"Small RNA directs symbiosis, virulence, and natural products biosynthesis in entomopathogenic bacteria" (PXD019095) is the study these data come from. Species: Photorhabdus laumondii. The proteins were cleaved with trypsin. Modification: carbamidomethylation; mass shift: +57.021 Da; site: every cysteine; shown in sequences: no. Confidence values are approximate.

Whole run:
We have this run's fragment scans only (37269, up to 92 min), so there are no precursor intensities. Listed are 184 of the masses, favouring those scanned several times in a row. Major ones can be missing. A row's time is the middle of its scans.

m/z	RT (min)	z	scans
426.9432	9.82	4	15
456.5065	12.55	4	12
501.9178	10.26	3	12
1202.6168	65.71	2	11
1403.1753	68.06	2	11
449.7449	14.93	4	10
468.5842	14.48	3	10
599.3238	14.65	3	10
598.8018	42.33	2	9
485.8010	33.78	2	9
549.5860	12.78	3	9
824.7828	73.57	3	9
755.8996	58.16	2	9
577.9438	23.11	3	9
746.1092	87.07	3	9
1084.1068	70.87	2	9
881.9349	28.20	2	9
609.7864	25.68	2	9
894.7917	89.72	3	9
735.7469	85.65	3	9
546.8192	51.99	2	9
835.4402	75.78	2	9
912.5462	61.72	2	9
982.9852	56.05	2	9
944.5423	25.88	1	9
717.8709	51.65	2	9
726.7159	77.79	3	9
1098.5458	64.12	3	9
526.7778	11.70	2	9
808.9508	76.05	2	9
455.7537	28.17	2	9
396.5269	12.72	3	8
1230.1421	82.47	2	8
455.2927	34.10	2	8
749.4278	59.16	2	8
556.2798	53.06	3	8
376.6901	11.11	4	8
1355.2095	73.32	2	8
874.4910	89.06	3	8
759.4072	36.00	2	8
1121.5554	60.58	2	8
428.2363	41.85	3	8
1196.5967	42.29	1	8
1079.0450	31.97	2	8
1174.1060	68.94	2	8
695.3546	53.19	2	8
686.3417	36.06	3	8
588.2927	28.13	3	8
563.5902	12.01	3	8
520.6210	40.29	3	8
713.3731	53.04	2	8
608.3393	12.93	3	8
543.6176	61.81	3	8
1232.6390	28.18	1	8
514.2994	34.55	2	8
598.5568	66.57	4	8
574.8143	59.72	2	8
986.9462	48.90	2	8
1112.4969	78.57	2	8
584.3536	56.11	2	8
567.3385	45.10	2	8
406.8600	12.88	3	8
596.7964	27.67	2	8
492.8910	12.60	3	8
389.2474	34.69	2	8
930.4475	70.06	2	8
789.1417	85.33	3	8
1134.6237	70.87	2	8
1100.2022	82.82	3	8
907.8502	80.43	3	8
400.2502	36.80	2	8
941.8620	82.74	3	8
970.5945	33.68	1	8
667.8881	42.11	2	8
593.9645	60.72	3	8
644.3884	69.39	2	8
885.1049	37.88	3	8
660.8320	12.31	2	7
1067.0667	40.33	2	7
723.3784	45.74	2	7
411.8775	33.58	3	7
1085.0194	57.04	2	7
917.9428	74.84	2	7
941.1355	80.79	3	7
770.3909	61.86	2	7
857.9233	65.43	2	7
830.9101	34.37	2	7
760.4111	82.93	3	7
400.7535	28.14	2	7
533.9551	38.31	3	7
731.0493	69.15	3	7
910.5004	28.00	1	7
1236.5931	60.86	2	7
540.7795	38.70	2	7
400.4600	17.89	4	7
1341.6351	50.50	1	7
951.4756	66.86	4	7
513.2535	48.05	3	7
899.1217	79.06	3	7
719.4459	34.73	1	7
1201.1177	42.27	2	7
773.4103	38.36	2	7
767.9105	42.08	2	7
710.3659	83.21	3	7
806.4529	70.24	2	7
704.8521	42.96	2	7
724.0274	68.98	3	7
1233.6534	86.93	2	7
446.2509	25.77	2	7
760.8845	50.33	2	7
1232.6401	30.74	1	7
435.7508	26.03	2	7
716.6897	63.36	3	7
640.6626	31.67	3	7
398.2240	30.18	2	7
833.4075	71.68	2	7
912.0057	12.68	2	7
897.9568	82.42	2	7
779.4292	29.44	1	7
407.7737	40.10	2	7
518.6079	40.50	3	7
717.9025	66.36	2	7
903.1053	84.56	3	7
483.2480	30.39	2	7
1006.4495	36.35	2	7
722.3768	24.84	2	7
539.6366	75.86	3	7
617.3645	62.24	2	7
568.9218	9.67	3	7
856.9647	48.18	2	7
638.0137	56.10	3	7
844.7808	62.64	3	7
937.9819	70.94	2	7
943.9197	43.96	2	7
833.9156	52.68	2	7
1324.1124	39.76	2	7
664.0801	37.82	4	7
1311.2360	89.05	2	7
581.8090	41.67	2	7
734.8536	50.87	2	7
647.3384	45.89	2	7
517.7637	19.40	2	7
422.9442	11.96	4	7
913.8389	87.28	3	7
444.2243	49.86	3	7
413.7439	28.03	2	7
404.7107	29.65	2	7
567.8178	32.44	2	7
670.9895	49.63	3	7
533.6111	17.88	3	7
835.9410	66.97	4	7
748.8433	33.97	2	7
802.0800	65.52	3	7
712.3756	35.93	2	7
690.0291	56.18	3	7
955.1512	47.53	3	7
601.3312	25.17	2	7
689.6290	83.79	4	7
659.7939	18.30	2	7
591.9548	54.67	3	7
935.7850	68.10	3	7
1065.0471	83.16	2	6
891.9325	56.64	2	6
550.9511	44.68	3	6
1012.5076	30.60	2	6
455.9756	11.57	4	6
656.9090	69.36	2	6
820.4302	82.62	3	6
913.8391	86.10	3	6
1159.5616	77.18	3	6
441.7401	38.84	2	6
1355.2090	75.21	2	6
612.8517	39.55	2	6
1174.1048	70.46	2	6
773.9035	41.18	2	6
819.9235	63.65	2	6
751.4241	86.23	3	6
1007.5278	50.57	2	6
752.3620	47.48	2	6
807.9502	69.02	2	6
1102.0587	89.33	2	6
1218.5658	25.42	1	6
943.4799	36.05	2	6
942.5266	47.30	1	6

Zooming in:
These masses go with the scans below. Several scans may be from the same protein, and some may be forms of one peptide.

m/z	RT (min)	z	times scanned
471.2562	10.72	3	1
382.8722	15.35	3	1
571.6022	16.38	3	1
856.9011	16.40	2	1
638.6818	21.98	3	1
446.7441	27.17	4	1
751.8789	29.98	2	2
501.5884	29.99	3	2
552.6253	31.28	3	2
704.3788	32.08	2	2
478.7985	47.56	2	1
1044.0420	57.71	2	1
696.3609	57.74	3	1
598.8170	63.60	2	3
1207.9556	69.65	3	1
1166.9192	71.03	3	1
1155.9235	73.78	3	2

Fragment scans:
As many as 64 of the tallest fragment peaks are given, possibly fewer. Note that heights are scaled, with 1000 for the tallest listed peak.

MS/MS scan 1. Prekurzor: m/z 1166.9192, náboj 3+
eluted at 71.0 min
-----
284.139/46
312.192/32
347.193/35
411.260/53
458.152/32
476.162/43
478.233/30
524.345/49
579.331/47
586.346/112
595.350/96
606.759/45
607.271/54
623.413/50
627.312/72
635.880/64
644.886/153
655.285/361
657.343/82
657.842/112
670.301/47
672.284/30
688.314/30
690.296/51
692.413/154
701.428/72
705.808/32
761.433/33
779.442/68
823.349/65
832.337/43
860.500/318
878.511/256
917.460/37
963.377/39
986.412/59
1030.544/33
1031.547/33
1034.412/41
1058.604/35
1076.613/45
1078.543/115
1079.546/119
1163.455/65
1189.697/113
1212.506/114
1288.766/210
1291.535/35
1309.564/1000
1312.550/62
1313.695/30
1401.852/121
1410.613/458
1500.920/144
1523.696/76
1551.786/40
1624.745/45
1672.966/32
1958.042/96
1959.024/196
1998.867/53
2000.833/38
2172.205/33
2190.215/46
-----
Peptide: NILTHISVPTLVLVGDSDTITPPEYSEEMAEK (90%)
Explained peaks:
* 312.192 = PTL internal
* 347.193 = y3
* 411.260 = VPTL internal
* 478.233 = y4
* 524.345 = PTLVL internal
* 579.331 = b5
* 586.346 = b11-H2O^2+
* 595.350 = b11^2+
* 606.759 = y10^2+
* 607.271 = y5
* 623.413 = PTLVLV internal
* 635.880 = b12-H2O^2+
* 644.886 = b12^2+
* 655.285 = y11^2+
* 692.413 = b6
* 701.428 = b13^2+
* 705.808 = y12^2+
* 761.433 = b7-H2O
* 779.442 = b7
* 823.349 = y7
* 860.500 = b8-H2O
* 878.511 = b8
* 986.412 = y8
* 1058.604 = b10-H2O
* 1076.613 = b10
* 1189.697 = b11
* 1212.506 = y10
* 1288.766 = b12
* 1309.564 = y11
* 1401.852 = b13
* 1410.613 = y12
* 1500.920 = b14
* 1523.696 = y13
* 1624.745 = y14
* 1672.966 = b16
* 1998.867 = y18
* 2172.205 = b21-H2O
* 2190.215 = b21

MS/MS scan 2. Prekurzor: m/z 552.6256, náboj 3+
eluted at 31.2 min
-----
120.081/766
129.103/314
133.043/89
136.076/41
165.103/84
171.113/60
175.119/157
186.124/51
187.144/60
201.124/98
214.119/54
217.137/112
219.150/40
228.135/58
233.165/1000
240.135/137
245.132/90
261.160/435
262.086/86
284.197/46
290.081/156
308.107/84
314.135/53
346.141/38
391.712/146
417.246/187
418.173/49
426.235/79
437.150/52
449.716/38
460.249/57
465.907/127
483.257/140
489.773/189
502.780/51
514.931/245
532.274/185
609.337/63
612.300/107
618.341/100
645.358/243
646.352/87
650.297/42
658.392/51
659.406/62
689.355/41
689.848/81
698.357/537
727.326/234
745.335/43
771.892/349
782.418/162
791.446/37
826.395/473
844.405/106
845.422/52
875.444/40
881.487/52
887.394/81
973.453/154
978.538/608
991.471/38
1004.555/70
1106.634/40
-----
Peptide: IFCEKPVHLDIER (99%)
Explained peaks:
* 120.081 = Imm-F
* 133.043 = Imm-C(cam)
* 175.119 = y1
* 233.165 = a2
* 261.160 = b2
* 262.086 = CE-CO internal
* 290.081 = CE internal
* 308.107 = FC internal
* 391.712 = y6^2+
* 417.246 = y3
* 418.173 = CEK internal
* 437.150 = FCE internal
* 465.907 = y11^3+
* 489.773 = y8^2+
* 514.931 = y12^3+
* 532.274 = y4
* 609.337 = y10-H2O^2+
* 618.341 = y10^2+
* 645.358 = y5
* 646.352 = y5 isotope
* 689.355 = y11-H2O^2+
* 689.848 = y11-NH3^2+
* 698.357 = y11^2+
* 771.892 = y12^2+
* 782.418 = y6
* 881.487 = y7
* 978.538 = y8
* 1106.634 = y9

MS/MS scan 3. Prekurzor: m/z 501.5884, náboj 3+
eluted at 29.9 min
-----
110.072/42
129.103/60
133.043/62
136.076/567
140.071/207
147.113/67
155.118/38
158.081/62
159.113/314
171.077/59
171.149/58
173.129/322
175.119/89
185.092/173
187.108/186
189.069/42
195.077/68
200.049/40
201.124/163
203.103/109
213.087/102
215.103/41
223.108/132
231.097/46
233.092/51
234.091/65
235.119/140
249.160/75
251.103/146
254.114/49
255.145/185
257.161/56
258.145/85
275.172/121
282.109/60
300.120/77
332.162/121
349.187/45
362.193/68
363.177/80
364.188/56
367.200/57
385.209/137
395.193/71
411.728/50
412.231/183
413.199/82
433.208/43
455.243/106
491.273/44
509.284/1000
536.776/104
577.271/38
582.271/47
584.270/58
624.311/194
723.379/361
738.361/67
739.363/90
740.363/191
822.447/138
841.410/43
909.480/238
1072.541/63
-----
Peptide: ETSLYSVVDPHQK (99%)
Explained peaks:
* 110.072 = Imm-H
* 129.103 = y1-H2O
* 136.076 = Imm-Y
* 147.113 = y1
* 159.113 = SV-CO internal
* 173.129 = SL-CO internal
* 187.108 = SV internal
* 201.124 = SL internal
* 203.103 = a2
* 213.087 = b2-H2O
* 215.103 = VD internal
* 223.108 = YS-CO internal
* 231.097 = b2
* 233.092 = YS-H2O internal
* 235.119 = PH internal
* 251.103 = YS internal
* 255.145 = y4^2+
* 257.161 = y2-H2O
* 258.145 = y2-NH3
* 275.172 = y2
* 300.120 = b3-H2O
* 362.193 = y6^2+
* 363.177 = PHQ internal
* 364.188 = SLY internal
* 411.728 = y7^2+
* 412.231 = y3
* 413.199 = b4-H2O
* 455.243 = y8^2+
* 491.273 = y4-H2O
* 509.284 = y4
* 536.776 = y9^2+
* 624.311 = y5
* 723.379 = y6
* 822.447 = y7
* 909.480 = y8
* 1072.541 = y9

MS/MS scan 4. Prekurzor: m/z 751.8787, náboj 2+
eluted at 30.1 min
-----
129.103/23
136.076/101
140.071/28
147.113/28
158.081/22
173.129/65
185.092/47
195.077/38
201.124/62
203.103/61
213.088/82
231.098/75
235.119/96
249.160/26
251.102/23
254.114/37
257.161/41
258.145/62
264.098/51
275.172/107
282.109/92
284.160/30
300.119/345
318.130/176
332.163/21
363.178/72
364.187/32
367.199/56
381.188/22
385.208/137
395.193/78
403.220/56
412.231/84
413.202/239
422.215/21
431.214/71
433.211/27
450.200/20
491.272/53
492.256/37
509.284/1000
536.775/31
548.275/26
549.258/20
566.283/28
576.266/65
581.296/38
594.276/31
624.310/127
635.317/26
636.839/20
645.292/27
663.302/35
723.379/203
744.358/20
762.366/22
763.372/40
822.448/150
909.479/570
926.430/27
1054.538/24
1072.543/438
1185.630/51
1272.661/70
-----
The same neutral mass as scan 3, at another charge and at about the same time. The peaks in common include that scan's y3, y4, y5, y6, y7, y8, y9 and y9^2+.
Peptide: ETSLYSVVDPHQK (99%)
Explained peaks:
* 129.103 = y1-H2O
* 136.076 = Imm-Y
* 147.113 = y1
* 173.129 = SL-CO internal
* 201.124 = SL internal
* 203.103 = a2
* 213.088 = b2-H2O
* 231.098 = b2
* 235.119 = PH internal
* 251.102 = YS internal
* 257.161 = y2-H2O
* 258.145 = y2-NH3
* 275.172 = y2
* 300.119 = b3-H2O
* 318.130 = b3
* 363.178 = PHQ internal
* 364.187 = SLY internal
* 403.220 = a4
* 412.231 = y3
* 413.202 = b4-H2O
* 431.214 = b4
* 491.272 = y4-H2O
* 492.256 = y4-NH3
* 509.284 = y4
* 536.775 = y9^2+
* 566.283 = a5
* 576.266 = b5-H2O
* 594.276 = b5
* 624.310 = y5
* 636.839 = y11^2+
* 663.302 = b6-H2O
* 723.379 = y6
* 762.366 = b7-H2O
* 822.448 = y7
* 909.479 = y8
* 1054.538 = y9-H2O
* 1072.543 = y9
* 1185.630 = y10
* 1272.661 = y11

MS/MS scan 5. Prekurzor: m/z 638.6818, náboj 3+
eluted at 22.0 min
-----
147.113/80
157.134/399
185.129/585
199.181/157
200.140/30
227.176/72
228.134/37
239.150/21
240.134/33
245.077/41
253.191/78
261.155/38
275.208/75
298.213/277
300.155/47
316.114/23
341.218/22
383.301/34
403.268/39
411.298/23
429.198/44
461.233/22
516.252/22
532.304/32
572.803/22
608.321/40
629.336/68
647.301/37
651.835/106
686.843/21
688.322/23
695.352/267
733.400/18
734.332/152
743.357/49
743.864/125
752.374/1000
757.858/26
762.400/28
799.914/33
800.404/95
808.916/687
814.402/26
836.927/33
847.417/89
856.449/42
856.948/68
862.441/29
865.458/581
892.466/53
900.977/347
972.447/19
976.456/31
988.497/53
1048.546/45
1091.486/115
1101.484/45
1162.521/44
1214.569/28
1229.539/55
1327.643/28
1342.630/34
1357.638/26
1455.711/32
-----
Peptide: LALLNSSARPETEEQKK (99%)
Explained peaks:
* 147.113 = y1
* 157.134 = a2
* 185.129 = b2
* 199.181 = LL-CO internal
* 200.140 = LN-CO internal
* 227.176 = LL internal
* 228.134 = LN internal
* 275.208 = y2
* 298.213 = b3
* 341.218 = LLN internal
* 383.301 = a4
* 403.268 = y3
* 411.298 = b4
* 532.304 = y4
* 572.803 = y9^2+
* 608.321 = y10^2+
* 651.835 = y11^2+
* 686.843 = y12-NH3^2+
* 695.352 = y12^2+
* 743.864 = y13-NH3^2+
* 752.374 = y13^2+
* 762.400 = y6
* 799.914 = y14-H2O^2+
* 800.404 = y14-NH3^2+
* 808.916 = y14^2+
* 856.449 = y15-H2O^2+
* 856.948 = y15-NH3^2+
* 865.458 = y15^2+
* 892.466 = y16-NH3^2+
* 900.977 = y16^2+
* 988.497 = y8

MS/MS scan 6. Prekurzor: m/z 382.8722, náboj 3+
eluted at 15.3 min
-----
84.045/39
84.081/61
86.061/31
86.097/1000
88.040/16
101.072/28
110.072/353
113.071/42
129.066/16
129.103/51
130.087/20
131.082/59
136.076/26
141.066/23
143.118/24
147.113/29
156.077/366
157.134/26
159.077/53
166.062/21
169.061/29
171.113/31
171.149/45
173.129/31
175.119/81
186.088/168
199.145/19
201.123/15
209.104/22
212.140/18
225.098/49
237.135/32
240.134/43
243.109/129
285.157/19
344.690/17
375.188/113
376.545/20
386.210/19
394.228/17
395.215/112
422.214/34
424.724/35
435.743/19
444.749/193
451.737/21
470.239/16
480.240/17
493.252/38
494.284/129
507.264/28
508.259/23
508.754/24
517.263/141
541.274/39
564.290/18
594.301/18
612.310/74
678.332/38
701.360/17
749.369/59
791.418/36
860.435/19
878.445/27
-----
Peptide: IGQVHAANISH (99%)
Explained peaks:
* 84.045 = Imm-Q-NH3
* 86.097 = Imm-L/I
* 101.072 = Imm-Q
* 110.072 = Imm-H
* 143.118 = a2
* 156.077 = y1
* 171.113 = b2
* 173.129 = IS-CO internal
* 186.088 = GQ internal
* 201.123 = IS internal
* 209.104 = HA internal
* 225.098 = y2-H2O
* 237.135 = VH internal
* 243.109 = y2
* 285.157 = GQV internal
* 375.188 = y7^2+
* 386.210 = ANIS internal
* 422.214 = GQVH internal
* 424.724 = y8^2+
* 470.239 = y4
* 480.240 = y9-NH3^2+
* 508.259 = y10-H2O^2+
* 508.754 = y10-NH3^2+
* 517.263 = y10^2+
* 541.274 = y5
* 594.301 = y6-H2O
* 612.310 = y6
* 749.369 = y7
* 791.418 = b8

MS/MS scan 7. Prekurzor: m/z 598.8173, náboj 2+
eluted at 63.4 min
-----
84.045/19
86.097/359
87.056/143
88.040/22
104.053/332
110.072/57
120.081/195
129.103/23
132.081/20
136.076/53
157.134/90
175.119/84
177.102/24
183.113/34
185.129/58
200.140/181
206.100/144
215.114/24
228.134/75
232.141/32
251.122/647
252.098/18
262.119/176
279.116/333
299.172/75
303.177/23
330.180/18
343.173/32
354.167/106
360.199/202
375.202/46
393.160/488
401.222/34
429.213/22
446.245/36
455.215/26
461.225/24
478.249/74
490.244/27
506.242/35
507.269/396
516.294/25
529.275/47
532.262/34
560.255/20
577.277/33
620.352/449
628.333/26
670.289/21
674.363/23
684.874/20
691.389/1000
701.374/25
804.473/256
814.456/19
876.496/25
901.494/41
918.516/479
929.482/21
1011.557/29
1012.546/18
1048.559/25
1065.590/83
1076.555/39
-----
Peptide: MFNIALFGAGR (99%)
Explained peaks:
* 86.097 = Imm-L/I
* 87.056 = Imm-N
* 104.053 = Imm-M
* 120.081 = Imm-F
* 157.134 = IA-CO internal
* 175.119 = y1
* 185.129 = IA internal
* 200.140 = NI-CO internal
* 215.114 = y2-NH3
* 228.134 = NI internal
* 232.141 = y2
* 251.122 = a2
* 262.119 = FN internal
* 279.116 = b2
* 299.172 = NIA internal
* 303.177 = y3
* 343.173 = y4-NH3
* 360.199 = y4
* 375.202 = FNI internal
* 393.160 = b3
* 446.245 = FNIA internal
* 478.249 = a4
* 490.244 = y5-NH3
* 506.242 = b4
* 507.269 = y5
* 560.255 = b5-NH3
* 577.277 = b5
* 620.352 = y6
* 674.363 = y7-NH3
* 691.389 = y7
* 804.473 = y8
* 901.494 = y9-NH3
* 918.516 = y9
* 1048.559 = y10-NH3
* 1065.590 = y10

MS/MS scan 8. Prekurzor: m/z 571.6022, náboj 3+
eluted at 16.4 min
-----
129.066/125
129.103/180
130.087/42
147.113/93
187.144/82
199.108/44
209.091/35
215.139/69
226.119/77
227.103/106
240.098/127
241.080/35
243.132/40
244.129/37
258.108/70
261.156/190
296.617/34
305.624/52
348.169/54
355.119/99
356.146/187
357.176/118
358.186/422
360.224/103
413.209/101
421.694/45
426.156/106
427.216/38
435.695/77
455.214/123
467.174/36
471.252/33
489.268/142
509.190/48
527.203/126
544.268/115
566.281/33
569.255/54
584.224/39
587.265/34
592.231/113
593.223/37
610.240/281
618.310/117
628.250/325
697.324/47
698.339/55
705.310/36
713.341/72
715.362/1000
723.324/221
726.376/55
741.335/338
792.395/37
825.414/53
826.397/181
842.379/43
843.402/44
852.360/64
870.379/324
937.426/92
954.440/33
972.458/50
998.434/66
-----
Peptide: CGHATTLEQPEEVNK (99%)
Explained peaks:
* 129.103 = y1-H2O
* 130.087 = y1-NH3
* 147.113 = y1
* 187.144 = TL-CO internal
* 199.108 = PE-CO internal
* 209.091 = PE-H2O internal
* 215.139 = TL internal
* 226.119 = QP internal
* 227.103 = PE internal
* 240.098 = EQ-H2O internal
* 243.132 = LE internal
* 244.129 = y2-NH3
* 258.108 = EQ internal
* 261.156 = y2
* 305.624 = b6-H2O^2+
* 355.119 = b3
* 356.146 = PEE internal
* 358.186 = y6^2+
* 360.224 = y3
* 413.209 = y7-H2O^2+
* 426.156 = b4
* 435.695 = b8^2+
* 455.214 = PEEV internal
* 471.252 = y4-H2O
* 489.268 = y4
* 509.190 = b5-H2O
* 527.203 = b5
* 569.255 = PEEVN internal
* 610.240 = b6-H2O
* 618.310 = y5
* 628.250 = b6
* 698.339 = y6-NH3
* 713.341 = a7
* 715.362 = y6
* 723.324 = b7-H2O
* 741.335 = b7
* 825.414 = y7-H2O
* 826.397 = y7-NH3
* 842.379 = a8
* 852.360 = b8-H2O
* 870.379 = b8
* 972.458 = y8
* 998.434 = b9

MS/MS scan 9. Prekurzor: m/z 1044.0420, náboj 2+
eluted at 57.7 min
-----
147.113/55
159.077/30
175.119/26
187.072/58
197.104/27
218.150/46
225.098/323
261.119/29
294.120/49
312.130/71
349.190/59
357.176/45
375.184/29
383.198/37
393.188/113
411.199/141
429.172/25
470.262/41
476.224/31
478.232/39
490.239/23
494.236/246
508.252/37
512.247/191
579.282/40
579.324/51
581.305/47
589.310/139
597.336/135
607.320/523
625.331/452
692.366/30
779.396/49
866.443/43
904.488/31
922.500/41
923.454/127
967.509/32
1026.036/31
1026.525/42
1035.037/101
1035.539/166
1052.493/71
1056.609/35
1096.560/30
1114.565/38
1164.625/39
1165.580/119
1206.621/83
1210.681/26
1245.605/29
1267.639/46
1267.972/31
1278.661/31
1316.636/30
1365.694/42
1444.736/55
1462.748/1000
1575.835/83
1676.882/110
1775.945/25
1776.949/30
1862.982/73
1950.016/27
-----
Peptide: HSSVTIPSILEGSSLTEMAK (99%)
Explained peaks:
* 147.113 = y1
* 159.077 = EG-CO internal
* 187.072 = EG internal
* 197.104 = a2
* 218.150 = y2
* 225.098 = b2
* 294.120 = b3-H2O
* 312.130 = b3
* 349.190 = y3
* 375.184 = SSVT internal
* 383.198 = a4
* 393.188 = b4-H2O
* 411.199 = b4
* 478.232 = y4
* 494.236 = b5-H2O
* 512.247 = b5
* 579.282 = y5
* 597.336 = a6
* 607.320 = b6-H2O
* 625.331 = b6
* 692.366 = y6
* 779.396 = y7
* 904.488 = b9-H2O
* 922.500 = b9
* 923.454 = y9
* 1035.037 = prec-H2O^2+
* 1035.539 = prec-H2O^2+ isotope
* 1052.493 = y10
* 1164.625 = b11
* 1165.580 = y11
* 1278.661 = y12
* 1365.694 = y13
* 1444.736 = y14-H2O
* 1462.748 = y14
* 1575.835 = y15
* 1676.882 = y16
* 1775.945 = y17
* 1776.949 = y17 isotope
* 1862.982 = y18
* 1950.016 = y19

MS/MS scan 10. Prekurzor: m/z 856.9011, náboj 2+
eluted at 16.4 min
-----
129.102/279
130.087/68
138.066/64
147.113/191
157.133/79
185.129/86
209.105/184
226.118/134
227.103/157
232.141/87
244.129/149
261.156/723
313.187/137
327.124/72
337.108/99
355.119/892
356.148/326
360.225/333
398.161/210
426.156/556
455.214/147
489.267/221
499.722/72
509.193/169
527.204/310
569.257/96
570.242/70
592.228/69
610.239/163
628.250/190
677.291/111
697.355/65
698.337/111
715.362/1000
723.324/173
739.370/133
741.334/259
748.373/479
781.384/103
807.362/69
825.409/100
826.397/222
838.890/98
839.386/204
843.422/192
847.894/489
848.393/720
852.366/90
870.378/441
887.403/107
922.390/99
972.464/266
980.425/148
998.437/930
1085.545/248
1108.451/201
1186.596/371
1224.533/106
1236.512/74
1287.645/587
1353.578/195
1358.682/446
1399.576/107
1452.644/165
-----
The same neutral mass as scan 8, in a different charge state and at about the same time. Shared peaks include that scan's b8, b9, y1, y2, y3, y4, y6 and y8.
Peptide: CGHATTLEQPEEVNK (98%)
Explained peaks:
* 129.102 = y1-H2O
* 130.087 = y1-NH3
* 147.113 = y1
* 209.105 = HA internal
* 226.118 = QP internal
* 227.103 = PE internal
* 244.129 = y2-NH3
* 261.156 = y2
* 327.124 = a3
* 337.108 = b3-H2O
* 355.119 = b3
* 356.148 = PEE internal
* 360.225 = y3
* 398.161 = a4
* 426.156 = b4
* 455.214 = PEEV internal
* 489.267 = y4
* 499.722 = b9^2+
* 509.193 = b5-H2O
* 527.204 = b5
* 569.257 = PEEVN internal
* 610.239 = b6-H2O
* 628.250 = b6
* 677.291 = b12^2+
* 697.355 = y6-H2O
* 698.337 = y6-NH3
* 715.362 = y6
* 723.324 = b7-H2O
* 739.370 = y13-H2O^2+
* 741.334 = b7
* 748.373 = y13^2+
* 825.409 = y7-H2O
* 826.397 = y7-NH3
* 843.422 = y7
* 847.894 = prec-H2O^2+
* 848.393 = prec-NH3^2+
* 852.366 = b8-H2O
* 870.378 = b8
* 972.464 = y8
* 980.425 = b9-H2O
* 998.437 = b9
* 1085.545 = y9
* 1186.596 = y10
* 1224.533 = b11
* 1287.645 = y11
* 1353.578 = b12
* 1358.682 = y12
* 1452.644 = b13

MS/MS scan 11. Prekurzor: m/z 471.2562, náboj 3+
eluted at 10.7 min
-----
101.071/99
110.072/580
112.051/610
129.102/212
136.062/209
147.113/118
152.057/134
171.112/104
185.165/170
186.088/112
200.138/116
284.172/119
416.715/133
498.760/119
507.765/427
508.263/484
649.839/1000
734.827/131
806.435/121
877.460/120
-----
Relative to scan 6, this peptide measures about 265.15 Da heavier. Recurring here: scan 6's b2. Moved by the same mass, divided by the ion's charge: scan 6's y2 to 508.263 (y4 here), y5 to 806.435 (y7 here), y6 to 877.460 (y8 here), y7^2+ to 507.765 (y9^2+ here), y10^2+ to 649.839 (y12^2+ here).
Peptide: IGQVHAANISHHK (99%)
Explained peaks:
* 101.071 = Imm-Q
* 110.072 = Imm-H
* 129.102 = y1-H2O
* 147.113 = y1
* 171.112 = b2
* 186.088 = GQ internal
* 284.172 = y2
* 498.760 = y9-H2O^2+
* 507.765 = y9^2+
* 508.263 = y4
* 649.839 = y12^2+
* 806.435 = y7
* 877.460 = y8

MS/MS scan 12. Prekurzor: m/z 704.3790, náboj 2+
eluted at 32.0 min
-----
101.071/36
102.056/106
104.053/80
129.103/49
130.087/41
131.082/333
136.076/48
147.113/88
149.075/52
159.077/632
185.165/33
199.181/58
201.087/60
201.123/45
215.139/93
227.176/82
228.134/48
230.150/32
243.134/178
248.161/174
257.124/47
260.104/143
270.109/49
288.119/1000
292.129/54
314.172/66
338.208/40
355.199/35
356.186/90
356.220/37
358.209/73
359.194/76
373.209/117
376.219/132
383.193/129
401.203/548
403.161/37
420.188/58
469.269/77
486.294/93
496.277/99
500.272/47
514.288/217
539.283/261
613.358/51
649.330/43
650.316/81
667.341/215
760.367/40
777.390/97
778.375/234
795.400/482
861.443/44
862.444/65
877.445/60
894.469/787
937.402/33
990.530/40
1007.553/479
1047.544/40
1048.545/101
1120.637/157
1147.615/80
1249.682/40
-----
Peptide: SAELLVQQYQTK (99%)
Explained peaks:
* 101.071 = Imm-Q
* 102.056 = Imm-E
* 129.103 = y1-H2O
* 130.087 = y1-NH3
* 131.082 = a2
* 136.076 = Imm-Y
* 147.113 = y1
* 159.077 = b2
* 199.181 = LL-CO internal
* 201.087 = AE internal
* 215.139 = EL-CO internal
* 227.176 = LL internal
* 228.134 = VQ internal
* 230.150 = y2-H2O
* 243.134 = EL internal
* 248.161 = y2
* 257.124 = QQ internal
* 270.109 = b3-H2O
* 288.119 = b3
* 292.129 = QY internal
* 314.172 = AEL internal
* 338.208 = ELL-H2O internal
* 356.220 = ELL internal
* 358.209 = y3-H2O
* 359.194 = y3-NH3
* 373.209 = a4
* 376.219 = y3
* 383.193 = b4-H2O
* 401.203 = b4
* 420.188 = QQY internal
* 486.294 = a5
* 496.277 = b5-H2O
* 514.288 = b5
* 539.283 = y4
* 613.358 = b6
* 649.330 = y5-H2O
* 650.316 = y5-NH3
* 667.341 = y5
* 777.390 = y6-H2O
* 778.375 = y6-NH3
* 795.400 = y6
* 877.445 = y7-NH3
* 894.469 = y7
* 990.530 = y8-NH3
* 1007.553 = y8
* 1120.637 = y9
* 1249.682 = y10

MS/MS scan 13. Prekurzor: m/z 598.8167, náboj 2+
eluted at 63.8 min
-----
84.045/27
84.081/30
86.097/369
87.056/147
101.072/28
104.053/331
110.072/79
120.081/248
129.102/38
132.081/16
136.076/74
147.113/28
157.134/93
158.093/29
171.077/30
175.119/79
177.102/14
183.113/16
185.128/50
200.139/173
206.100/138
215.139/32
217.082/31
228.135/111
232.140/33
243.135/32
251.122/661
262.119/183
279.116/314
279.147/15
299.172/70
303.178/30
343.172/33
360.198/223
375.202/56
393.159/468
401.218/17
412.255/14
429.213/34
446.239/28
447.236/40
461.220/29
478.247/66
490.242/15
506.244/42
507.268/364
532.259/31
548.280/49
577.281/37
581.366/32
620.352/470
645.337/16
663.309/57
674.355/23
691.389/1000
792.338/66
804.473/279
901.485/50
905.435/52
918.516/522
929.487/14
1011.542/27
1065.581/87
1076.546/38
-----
Same precursor as scan 7 and at about the same time. The peaks in common include that scan's y3, y4, y5, y6, y7, y8, y9 and y10.
Peptide: MFNIALFGAGR (99%)
Explained peaks:
* 86.097 = Imm-L/I
* 87.056 = Imm-N
* 104.053 = Imm-M
* 120.081 = Imm-F
* 157.134 = IA-CO internal
* 158.093 = y1-NH3
* 175.119 = y1
* 185.128 = IA internal
* 200.139 = NI-CO internal
* 228.135 = NI internal
* 232.140 = y2
* 251.122 = a2
* 262.119 = FN internal
* 279.116 = b2
* 299.172 = NIA internal
* 303.178 = y3
* 343.172 = y4-NH3
* 360.198 = y4
* 375.202 = FNI internal
* 393.159 = b3
* 412.255 = NIAL internal
* 446.239 = FNIA internal
* 478.247 = a4
* 490.242 = y5-NH3
* 506.244 = b4
* 507.268 = y5
* 577.281 = b5
* 620.352 = y6
* 691.389 = y7
* 804.473 = y8
* 901.485 = y9-NH3
* 918.516 = y9
* 1065.581 = y10

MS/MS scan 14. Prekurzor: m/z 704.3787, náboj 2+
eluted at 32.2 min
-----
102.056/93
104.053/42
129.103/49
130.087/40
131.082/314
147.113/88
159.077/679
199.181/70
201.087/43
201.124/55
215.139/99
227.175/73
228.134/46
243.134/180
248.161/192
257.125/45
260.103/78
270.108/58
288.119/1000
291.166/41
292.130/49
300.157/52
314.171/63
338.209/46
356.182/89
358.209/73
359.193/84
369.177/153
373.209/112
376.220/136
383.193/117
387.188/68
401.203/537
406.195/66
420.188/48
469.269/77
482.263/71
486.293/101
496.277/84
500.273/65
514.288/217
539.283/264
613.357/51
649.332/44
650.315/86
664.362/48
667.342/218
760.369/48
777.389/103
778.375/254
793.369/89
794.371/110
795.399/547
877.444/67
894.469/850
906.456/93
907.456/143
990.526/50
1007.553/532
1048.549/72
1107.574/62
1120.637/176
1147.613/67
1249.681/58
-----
Same precursor as scan 12 and at about the same time. Shared peaks include that scan's y3, y4, y5, y6, y7, y8, y9 and y10.
Peptide: SAELLVQQYQTK (99%)
Explained peaks:
* 102.056 = Imm-E
* 129.103 = y1-H2O
* 130.087 = y1-NH3
* 131.082 = a2
* 147.113 = y1
* 159.077 = b2
* 199.181 = LL-CO internal
* 201.087 = AE internal
* 215.139 = EL-CO internal
* 227.175 = LL internal
* 228.134 = VQ internal
* 243.134 = EL internal
* 248.161 = y2
* 257.125 = QQ internal
* 270.108 = b3-H2O
* 288.119 = b3
* 292.130 = QY internal
* 314.171 = AEL internal
* 358.209 = y3-H2O
* 359.193 = y3-NH3
* 373.209 = a4
* 376.220 = y3
* 383.193 = b4-H2O
* 401.203 = b4
* 420.188 = QQY internal
* 486.293 = a5
* 496.277 = b5-H2O
* 514.288 = b5
* 539.283 = y4
* 613.357 = b6
* 649.332 = y5-H2O
* 650.315 = y5-NH3
* 667.342 = y5
* 777.389 = y6-H2O
* 778.375 = y6-NH3
* 795.399 = y6
* 877.444 = y7-NH3
* 894.469 = y7
* 990.526 = y8-NH3
* 1007.553 = y8
* 1120.637 = y9
* 1249.681 = y10

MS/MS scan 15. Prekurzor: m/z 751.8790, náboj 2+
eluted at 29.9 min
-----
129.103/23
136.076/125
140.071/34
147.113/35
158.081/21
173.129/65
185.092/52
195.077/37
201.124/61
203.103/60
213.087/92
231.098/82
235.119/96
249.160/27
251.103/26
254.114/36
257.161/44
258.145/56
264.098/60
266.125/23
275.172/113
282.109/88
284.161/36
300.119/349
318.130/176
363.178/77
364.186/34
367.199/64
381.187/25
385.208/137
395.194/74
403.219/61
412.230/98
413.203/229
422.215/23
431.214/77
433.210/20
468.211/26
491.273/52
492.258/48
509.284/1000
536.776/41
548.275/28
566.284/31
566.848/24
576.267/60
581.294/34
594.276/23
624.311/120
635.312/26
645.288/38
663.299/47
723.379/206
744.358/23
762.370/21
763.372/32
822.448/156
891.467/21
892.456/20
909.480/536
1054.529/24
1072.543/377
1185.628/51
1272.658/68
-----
Same neutral mass as scan 3, at another charge and at about the same time. Recurring here: scan 3's y3, y4, y5, y6, y7, y8, y9 and y9^2+.
Peptide: ETSLYSVVDPHQK (99%)
Explained peaks:
* 129.103 = y1-H2O
* 136.076 = Imm-Y
* 147.113 = y1
* 173.129 = SL-CO internal
* 201.124 = SL internal
* 203.103 = a2
* 213.087 = b2-H2O
* 231.098 = b2
* 235.119 = PH internal
* 251.103 = YS internal
* 257.161 = y2-H2O
* 258.145 = y2-NH3
* 266.125 = HQ internal
* 275.172 = y2
* 300.119 = b3-H2O
* 318.130 = b3
* 363.178 = PHQ internal
* 364.186 = SLY internal
* 403.219 = a4
* 412.230 = y3
* 413.203 = b4-H2O
* 431.214 = b4
* 491.273 = y4-H2O
* 492.258 = y4-NH3
* 509.284 = y4
* 536.776 = y9^2+
* 566.284 = a5
* 576.267 = b5-H2O
* 594.276 = b5
* 624.311 = y5
* 663.299 = b6-H2O
* 723.379 = y6
* 762.370 = b7-H2O
* 822.448 = y7
* 891.467 = y8-H2O
* 892.456 = y8-NH3
* 909.480 = y8
* 1054.529 = y9-H2O
* 1072.543 = y9
* 1185.628 = y10
* 1272.658 = y11

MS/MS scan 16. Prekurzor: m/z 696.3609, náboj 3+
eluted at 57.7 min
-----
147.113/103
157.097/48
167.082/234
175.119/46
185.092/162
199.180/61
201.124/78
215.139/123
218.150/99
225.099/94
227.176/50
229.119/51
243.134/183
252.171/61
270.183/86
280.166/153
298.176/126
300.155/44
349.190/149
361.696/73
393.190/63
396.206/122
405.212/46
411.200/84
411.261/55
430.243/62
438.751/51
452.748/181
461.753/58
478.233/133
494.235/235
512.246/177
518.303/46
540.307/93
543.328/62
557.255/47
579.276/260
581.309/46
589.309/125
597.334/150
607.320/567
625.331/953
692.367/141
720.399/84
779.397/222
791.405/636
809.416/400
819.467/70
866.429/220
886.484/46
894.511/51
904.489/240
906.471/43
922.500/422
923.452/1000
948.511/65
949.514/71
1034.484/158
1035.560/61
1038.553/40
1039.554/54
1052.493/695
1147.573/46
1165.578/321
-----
The same neutral mass as scan 9, in a different charge state and at about the same time. The peaks in common include scan 9's y3, y4, y5, y6, y7, y9, y10 and y11.
Peptide: HSSVTIPSILEGSSLTEMAK (99%)
Explained peaks:
* 147.113 = y1
* 157.097 = PS-CO internal
* 167.082 = PS-H2O internal
* 185.092 = PS internal
* 199.180 = IL-CO internal
* 201.124 = y2-NH3
* 215.139 = TI internal
* 218.150 = y2
* 225.099 = b2
* 227.176 = IL internal
* 243.134 = LE internal
* 280.166 = IPS-H2O internal
* 298.176 = IPS internal
* 300.155 = LEG internal
* 349.190 = y3
* 361.696 = b7^2+
* 393.190 = b4-H2O
* 396.206 = b8-H2O^2+
* 405.212 = b8^2+
* 411.200 = b4
* 411.261 = VTIP internal
* 452.748 = b9-H2O^2+
* 461.753 = b9^2+
* 478.233 = y4
* 494.235 = b5-H2O
* 512.246 = b5
* 540.307 = PSILE internal
* 579.276 = y5
* 597.334 = a6
* 607.320 = b6-H2O
* 625.331 = b6
* 692.367 = y6
* 779.397 = y7
* 791.405 = b8-H2O
* 809.416 = b8
* 866.429 = y8
* 894.511 = a9
* 904.489 = b9-H2O
* 922.500 = b9
* 923.452 = y9
* 1034.484 = y10-H2O
* 1052.493 = y10
* 1147.573 = y11-H2O
* 1165.578 = y11

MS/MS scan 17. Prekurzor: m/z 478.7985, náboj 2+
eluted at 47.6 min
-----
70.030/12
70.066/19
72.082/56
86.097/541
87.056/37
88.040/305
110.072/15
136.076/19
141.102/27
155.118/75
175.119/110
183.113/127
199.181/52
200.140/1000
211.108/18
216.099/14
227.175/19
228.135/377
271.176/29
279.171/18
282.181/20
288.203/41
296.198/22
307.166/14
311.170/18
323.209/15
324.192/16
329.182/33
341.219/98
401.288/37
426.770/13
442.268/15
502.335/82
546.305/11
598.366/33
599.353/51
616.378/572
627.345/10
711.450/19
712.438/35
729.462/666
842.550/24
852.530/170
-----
Peptide: NLINTIIR (99%)
Explained peaks:
* 86.097 = Imm-L/I
* 87.056 = a1
* 175.119 = y1
* 199.181 = LI-CO internal
* 200.140 = a2
* 211.108 = b2-NH3
* 216.099 = NT internal
* 227.175 = LI internal
* 228.135 = b2
* 271.176 = y2-NH3
* 288.203 = y2
* 311.170 = INT-H2O internal
* 323.209 = b3-H2O
* 324.192 = b3-NH3
* 329.182 = INT internal
* 341.219 = b3
* 401.288 = y3
* 442.268 = LINT internal
* 502.335 = y4
* 598.366 = y5-H2O
* 599.353 = y5-NH3
* 616.378 = y5
* 711.450 = y6-H2O
* 712.438 = y6-NH3
* 729.462 = y6
* 842.550 = y7

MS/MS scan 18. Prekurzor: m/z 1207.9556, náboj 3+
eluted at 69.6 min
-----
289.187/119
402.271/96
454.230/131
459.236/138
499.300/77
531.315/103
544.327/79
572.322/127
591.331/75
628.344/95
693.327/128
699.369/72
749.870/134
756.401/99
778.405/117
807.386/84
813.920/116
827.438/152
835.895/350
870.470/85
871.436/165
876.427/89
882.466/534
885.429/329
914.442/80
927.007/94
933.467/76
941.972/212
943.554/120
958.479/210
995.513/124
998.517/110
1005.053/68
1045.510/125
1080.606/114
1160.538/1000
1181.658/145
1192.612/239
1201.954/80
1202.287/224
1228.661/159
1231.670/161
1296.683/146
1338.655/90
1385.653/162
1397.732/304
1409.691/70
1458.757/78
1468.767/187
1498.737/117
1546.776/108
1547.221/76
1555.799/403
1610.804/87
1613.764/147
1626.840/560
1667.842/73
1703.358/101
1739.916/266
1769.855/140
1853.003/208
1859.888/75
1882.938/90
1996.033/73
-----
Peptide: RQTIEQAMSDPQIDGVLIASATDTHADLIELAAK (99%)
Explained peaks:
* 289.187 = y3
* 402.271 = y4
* 454.230 = DPQI internal
* 499.300 = b4
* 531.315 = y5
* 591.331 = y11^2+
* 628.344 = b5
* 693.327 = b12^2+
* 699.369 = y13^2+
* 749.870 = b13^2+
* 756.401 = b6
* 778.405 = y15^2+
* 807.386 = b14^2+
* 813.920 = y16^2+
* 827.438 = b7
* 835.895 = b15^2+
* 870.470 = y17^2+
* 876.427 = b16-H2O^2+
* 885.429 = b16^2+
* 927.007 = y18^2+
* 933.467 = b17-NH3^2+
* 941.972 = b17^2+
* 943.554 = y9
* 958.479 = b8
* 998.517 = b18^2+
* 1005.053 = y20^2+
* 1045.510 = b9
* 1080.606 = y10
* 1160.538 = b10
* 1181.658 = y11
* 1201.954 = prec-H2O^3+
* 1202.287 = prec-NH3^3+
* 1231.670 = y24^2+
* 1296.683 = y12
* 1385.653 = b12
* 1397.732 = y13
* 1468.767 = y14
* 1498.737 = b13
* 1555.799 = y15
* 1610.804 = b30^2+
* 1613.764 = b14
* 1626.840 = y16
* 1739.916 = y17
* 1769.855 = b16
* 1853.003 = y18
* 1882.938 = b17
* 1996.033 = b18

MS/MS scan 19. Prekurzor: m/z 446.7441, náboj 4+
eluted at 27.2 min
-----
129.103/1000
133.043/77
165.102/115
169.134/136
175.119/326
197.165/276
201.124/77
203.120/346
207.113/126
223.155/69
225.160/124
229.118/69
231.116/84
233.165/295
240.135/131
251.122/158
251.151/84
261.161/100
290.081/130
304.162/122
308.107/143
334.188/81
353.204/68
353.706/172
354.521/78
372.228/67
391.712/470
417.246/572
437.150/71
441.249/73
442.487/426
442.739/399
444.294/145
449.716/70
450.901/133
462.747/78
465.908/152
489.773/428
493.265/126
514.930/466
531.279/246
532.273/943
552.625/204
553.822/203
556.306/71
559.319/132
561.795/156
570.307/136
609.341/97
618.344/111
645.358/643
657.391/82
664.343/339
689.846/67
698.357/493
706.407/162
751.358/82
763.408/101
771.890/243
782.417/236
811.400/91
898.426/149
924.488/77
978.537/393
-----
Against scan 2, the neutral mass is about 128.09 Da heavier. The peaks in common include scan 2's y6^2+, y8, y8^2+, y10^2+, y11^2+, y11^3+, y12^2+ and y12^3+.
Peptide: KIFCEKPVHLDIER (99%)
Explained peaks:
* 133.043 = Imm-C(cam)
* 175.119 = y1
* 201.124 = LD-CO internal
* 223.155 = HL-CO internal
* 225.160 = b2-NH3
* 229.118 = LD internal
* 233.165 = IF-CO internal
* 251.151 = HL internal
* 261.161 = IF internal
* 290.081 = CE internal
* 304.162 = y2
* 308.107 = FC internal
* 334.188 = PVH internal
* 372.228 = b3-NH3
* 391.712 = y6^2+
* 417.246 = y3
* 437.150 = FCE internal
* 441.249 = y7^2+
* 442.487 = prec-NH3^4+
* 442.739 = prec-NH3^4+ isotope
* 465.908 = y11^3+
* 489.773 = y8^2+
* 493.265 = b8-NH3^2+
* 514.930 = y12^3+
* 531.279 = b4-H2O
* 532.273 = y4
* 552.625 = y13^3+
* 553.822 = y9^2+
* 561.795 = b9-NH3^2+
* 570.307 = b9^2+
* 609.341 = y10-H2O^2+
* 618.344 = y10^2+
* 645.358 = y5
* 689.846 = y11-NH3^2+
* 698.357 = y11^2+
* 771.890 = y12^2+
* 782.417 = y6
* 978.537 = y8

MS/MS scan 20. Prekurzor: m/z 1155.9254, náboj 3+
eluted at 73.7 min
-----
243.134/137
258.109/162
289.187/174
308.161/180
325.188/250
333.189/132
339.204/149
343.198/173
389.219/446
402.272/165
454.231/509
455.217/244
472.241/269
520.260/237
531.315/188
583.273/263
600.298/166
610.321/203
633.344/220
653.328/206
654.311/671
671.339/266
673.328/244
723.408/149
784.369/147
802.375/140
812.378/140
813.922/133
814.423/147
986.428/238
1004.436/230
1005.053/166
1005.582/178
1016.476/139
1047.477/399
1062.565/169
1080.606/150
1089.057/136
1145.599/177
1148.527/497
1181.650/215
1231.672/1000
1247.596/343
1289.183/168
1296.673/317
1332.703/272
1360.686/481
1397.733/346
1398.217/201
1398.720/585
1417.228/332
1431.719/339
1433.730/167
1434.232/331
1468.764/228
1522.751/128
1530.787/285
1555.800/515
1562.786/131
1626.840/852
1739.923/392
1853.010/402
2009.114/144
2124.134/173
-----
Against scan 18, this peptide measures about 156.09 Da lighter. Recurring here: that scan's y14, y15, y16, y16^2+, y17, y18, y20^2+ and y24^2+. Moved by the same mass: scan 18's b5 to 472.241 (b4 here), b6 to 600.298 (b5 here), b7 to 671.339 (b6 here), b8 to 802.375 (b7 here), b10 to 1004.436 (b9 here).
Peptide: QTIEQAMSDPQIDGVLIASATDTHADLIELAAK (99%)
Explained peaks:
* 243.134 = IE internal
* 258.109 = EQ internal
* 289.187 = y3
* 325.188 = b3-H2O
* 339.204 = PQI internal
* 343.198 = b3
* 402.272 = y4
* 454.231 = b4-H2O
* 455.217 = b4-NH3
* 472.241 = b4
* 531.315 = y5
* 583.273 = b5-NH3
* 600.298 = b5
* 610.321 = PQIDGV internal
* 653.328 = b6-H2O
* 654.311 = b6-NH3
* 671.339 = b6
* 784.369 = b7-H2O
* 802.375 = b7
* 813.922 = y16^2+
* 814.423 = y16^2+ isotope
* 986.428 = b9-H2O
* 1004.436 = b9
* 1005.053 = y20^2+
* 1062.565 = y21^2+
* 1080.606 = y10
* 1181.650 = y11
* 1231.672 = y24^2+
* 1289.183 = y25^2+
* 1296.673 = y12
* 1332.703 = y26^2+
* 1397.733 = y13
* 1398.217 = y27^2+
* 1398.720 = y27^2+ isotope
* 1433.730 = y28^2+
* 1434.232 = y28^2+ isotope
* 1468.764 = y14
* 1555.800 = y15
* 1626.840 = y16
* 1739.923 = y17
* 1853.010 = y18
* 2009.114 = y20
* 2124.134 = y21
Likely co-fragmented peptide: LFQMIIEDSVLTQQALLQQHLNQTPQDSAR (3+), giving y3 333.189, b3 389.219, b4 520.260, b5 633.344, y6 673.328, y9 1016.476, y13 1522.751

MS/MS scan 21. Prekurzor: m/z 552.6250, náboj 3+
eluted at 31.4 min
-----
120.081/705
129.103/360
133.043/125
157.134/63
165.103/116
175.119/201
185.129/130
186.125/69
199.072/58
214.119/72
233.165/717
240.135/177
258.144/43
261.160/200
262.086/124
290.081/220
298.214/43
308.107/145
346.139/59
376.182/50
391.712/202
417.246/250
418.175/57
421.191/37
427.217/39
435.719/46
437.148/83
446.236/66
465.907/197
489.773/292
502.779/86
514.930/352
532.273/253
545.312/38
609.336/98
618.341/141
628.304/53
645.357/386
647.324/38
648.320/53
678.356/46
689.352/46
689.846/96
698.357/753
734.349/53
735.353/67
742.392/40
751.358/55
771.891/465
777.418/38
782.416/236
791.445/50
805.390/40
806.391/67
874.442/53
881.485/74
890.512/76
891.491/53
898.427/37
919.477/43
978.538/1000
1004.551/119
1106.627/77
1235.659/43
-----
Same precursor as scan 2 and at about the same time. Recurring here: that scan's y8, y8^2+, y9, y10^2+, y11^2+, y11^3+, y12^2+ and y12^3+.
Peptide: IFCEKPVHLDIER (99%)
Explained peaks:
* 120.081 = Imm-F
* 133.043 = Imm-C(cam)
* 175.119 = y1
* 233.165 = a2
* 240.135 = EK-H2O internal
* 258.144 = EK internal
* 261.160 = b2
* 262.086 = CE-CO internal
* 290.081 = CE internal
* 308.107 = FC internal
* 391.712 = y6^2+
* 417.246 = y3
* 418.175 = CEK internal
* 421.191 = b3
* 437.148 = FCE internal
* 465.907 = y11^3+
* 489.773 = y8^2+
* 514.930 = y12^3+
* 532.273 = y4
* 545.312 = y9-NH3^2+
* 609.336 = y10-H2O^2+
* 618.341 = y10^2+
* 645.357 = y5
* 689.352 = y11-H2O^2+
* 689.846 = y11-NH3^2+
* 698.357 = y11^2+
* 771.891 = y12^2+
* 782.416 = y6
* 874.442 = b7
* 881.485 = y7
* 978.538 = y8
* 1106.627 = y9

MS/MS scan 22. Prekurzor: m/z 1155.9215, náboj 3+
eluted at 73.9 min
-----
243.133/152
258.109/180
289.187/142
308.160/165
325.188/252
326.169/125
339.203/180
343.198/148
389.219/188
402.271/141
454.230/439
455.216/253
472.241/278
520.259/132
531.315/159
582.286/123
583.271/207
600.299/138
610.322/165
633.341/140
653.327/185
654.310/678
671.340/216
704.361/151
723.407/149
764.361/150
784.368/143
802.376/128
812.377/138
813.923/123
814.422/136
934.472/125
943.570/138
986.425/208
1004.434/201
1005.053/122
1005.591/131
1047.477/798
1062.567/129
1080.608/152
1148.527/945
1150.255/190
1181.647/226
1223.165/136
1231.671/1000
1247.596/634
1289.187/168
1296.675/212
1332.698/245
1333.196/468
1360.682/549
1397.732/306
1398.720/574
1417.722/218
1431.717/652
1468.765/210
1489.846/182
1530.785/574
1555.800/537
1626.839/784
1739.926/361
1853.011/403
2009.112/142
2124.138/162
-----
Same precursor as scan 20 and at about the same time. Shared peaks include that scan's y18, y20, y20^2+, y21, y21^2+, y24^2+, y25^2+ and y26^2+.
Peptide: QTIEQAMSDPQIDGVLIASATDTHADLIELAAK (99%)
Explained peaks:
* 243.133 = IE internal
* 258.109 = EQ internal
* 289.187 = y3
* 325.188 = b3-H2O
* 326.169 = b3-NH3
* 339.203 = PQI internal
* 343.198 = b3
* 402.271 = y4
* 454.230 = b4-H2O
* 455.216 = b4-NH3
* 472.241 = b4
* 531.315 = y5
* 582.286 = b5-H2O
* 583.271 = b5-NH3
* 600.299 = b5
* 610.322 = PQIDGV internal
* 653.327 = b6-H2O
* 654.310 = b6-NH3
* 671.340 = b6
* 784.368 = b7-H2O
* 802.376 = b7
* 813.923 = y16^2+
* 814.422 = y16^2+ isotope
* 986.425 = b9-H2O
* 1004.434 = b9
* 1005.053 = y20^2+
* 1062.567 = y21^2+
* 1080.608 = y10
* 1150.255 = prec-NH3^3+
* 1181.647 = y11
* 1223.165 = y24-NH3^2+
* 1231.671 = y24^2+
* 1289.187 = y25^2+
* 1296.675 = y12
* 1332.698 = y26^2+
* 1333.196 = y26^2+ isotope
* 1397.732 = y13
* 1468.765 = y14
* 1555.800 = y15
* 1626.839 = y16
* 1739.926 = y17
* 1853.011 = y18
* 2009.112 = y20
* 2124.138 = y21

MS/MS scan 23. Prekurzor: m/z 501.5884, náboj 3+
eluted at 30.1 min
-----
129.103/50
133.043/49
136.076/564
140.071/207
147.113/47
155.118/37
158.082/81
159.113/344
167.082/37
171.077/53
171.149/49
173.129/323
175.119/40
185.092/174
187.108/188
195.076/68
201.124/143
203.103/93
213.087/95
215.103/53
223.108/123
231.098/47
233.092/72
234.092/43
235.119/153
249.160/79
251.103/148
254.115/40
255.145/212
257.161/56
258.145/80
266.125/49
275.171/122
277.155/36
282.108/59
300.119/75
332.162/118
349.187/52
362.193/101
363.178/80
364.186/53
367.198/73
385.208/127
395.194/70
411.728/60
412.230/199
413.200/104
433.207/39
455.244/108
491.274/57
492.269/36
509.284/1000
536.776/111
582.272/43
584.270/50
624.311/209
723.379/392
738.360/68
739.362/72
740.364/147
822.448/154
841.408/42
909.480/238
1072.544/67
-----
The same precursor as scan 3 and at about the same time. The peaks in common include scan 3's y6, y6^2+, y7, y7^2+, y8, y8^2+, y9 and y9^2+.
Peptide: ETSLYSVVDPHQK (99%)
Explained peaks:
* 129.103 = y1-H2O
* 136.076 = Imm-Y
* 147.113 = y1
* 159.113 = SV-CO internal
* 173.129 = SL-CO internal
* 187.108 = SV internal
* 201.124 = SL internal
* 203.103 = a2
* 213.087 = b2-H2O
* 215.103 = VD internal
* 223.108 = YS-CO internal
* 231.098 = b2
* 233.092 = YS-H2O internal
* 235.119 = PH internal
* 249.160 = LY-CO internal
* 251.103 = YS internal
* 255.145 = y4^2+
* 257.161 = y2-H2O
* 258.145 = y2-NH3
* 266.125 = HQ internal
* 275.171 = y2
* 277.155 = LY internal
* 300.119 = b3-H2O
* 362.193 = y6^2+
* 363.178 = PHQ internal
* 364.186 = SLY internal
* 411.728 = y7^2+
* 412.230 = y3
* 413.200 = b4-H2O
* 455.244 = y8^2+
* 491.274 = y4-H2O
* 492.269 = y4-H2O isotope
* 509.284 = y4
* 536.776 = y9^2+
* 624.311 = y5
* 723.379 = y6
* 822.448 = y7
* 909.480 = y8
* 1072.544 = y9

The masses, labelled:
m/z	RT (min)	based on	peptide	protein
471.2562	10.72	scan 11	IGQVHAANISHHK	iolG
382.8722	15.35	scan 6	IGQVHAANISH	iolG
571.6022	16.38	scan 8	CGHATTLEQPEEVNK	Alpha/beta fold hydrolase (A0A6L9JI64)
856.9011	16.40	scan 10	CGHATTLEQPEEVNK	Alpha/beta fold hydrolase (A0A6L9JI64)
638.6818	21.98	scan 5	LALLNSSARPETEEQKK	Alpha/beta fold hydrolase (A0A6L9JI64)
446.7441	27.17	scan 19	KIFCEKPVHLDIER	iolG
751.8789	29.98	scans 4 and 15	ETSLYSVVDPHQK	iolG
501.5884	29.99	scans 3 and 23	ETSLYSVVDPHQK	iolG
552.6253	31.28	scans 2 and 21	IFCEKPVHLDIER	iolG
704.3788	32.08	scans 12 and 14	SAELLVQQYQTK	iolG
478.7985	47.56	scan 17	NLINTIIR	Alpha/beta fold hydrolase (A0A6L9JI64)
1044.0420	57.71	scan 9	HSSVTIPSILEGSSLTEMAK	Alpha/beta fold hydrolase (A0A6L9JI64)
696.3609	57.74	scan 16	HSSVTIPSILEGSSLTEMAK	Alpha/beta fold hydrolase (A0A6L9JI64)
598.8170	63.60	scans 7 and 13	MFNIALFGAGR	iolG
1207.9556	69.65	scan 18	RQTIEQAMSDPQIDGVLIASATDTHADLIELAAK	iolG
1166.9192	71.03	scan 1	NILTHISVPTLVLVGDSDTITPPEYSEEMAEK	Alpha/beta fold hydrolase (A0A6L9JI64)
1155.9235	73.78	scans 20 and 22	QTIEQAMSDPQIDGVLIASATDTHADLIELAAK	iolG

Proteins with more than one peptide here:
- Scans 1, 5, 8, 9, 10, 16 and 17: 5 peptides of Alpha/beta fold hydrolase (GPY51_00740, A0A6L9JI64). These scans cover residues 27-46, 82-98, 133-140, 165-196 and 208-222 of its 231 residues.
- Scans 2, 3, 4, 6, 7, 11, 12, 13, 14, 15, 18, 19, 20, 21, 22 and 23: 9 peptides of Inositol 2-dehydrogenase (iolG, A0A6L9JH77). These scans cover residues 1-83 and 87-100 of its 328 residues.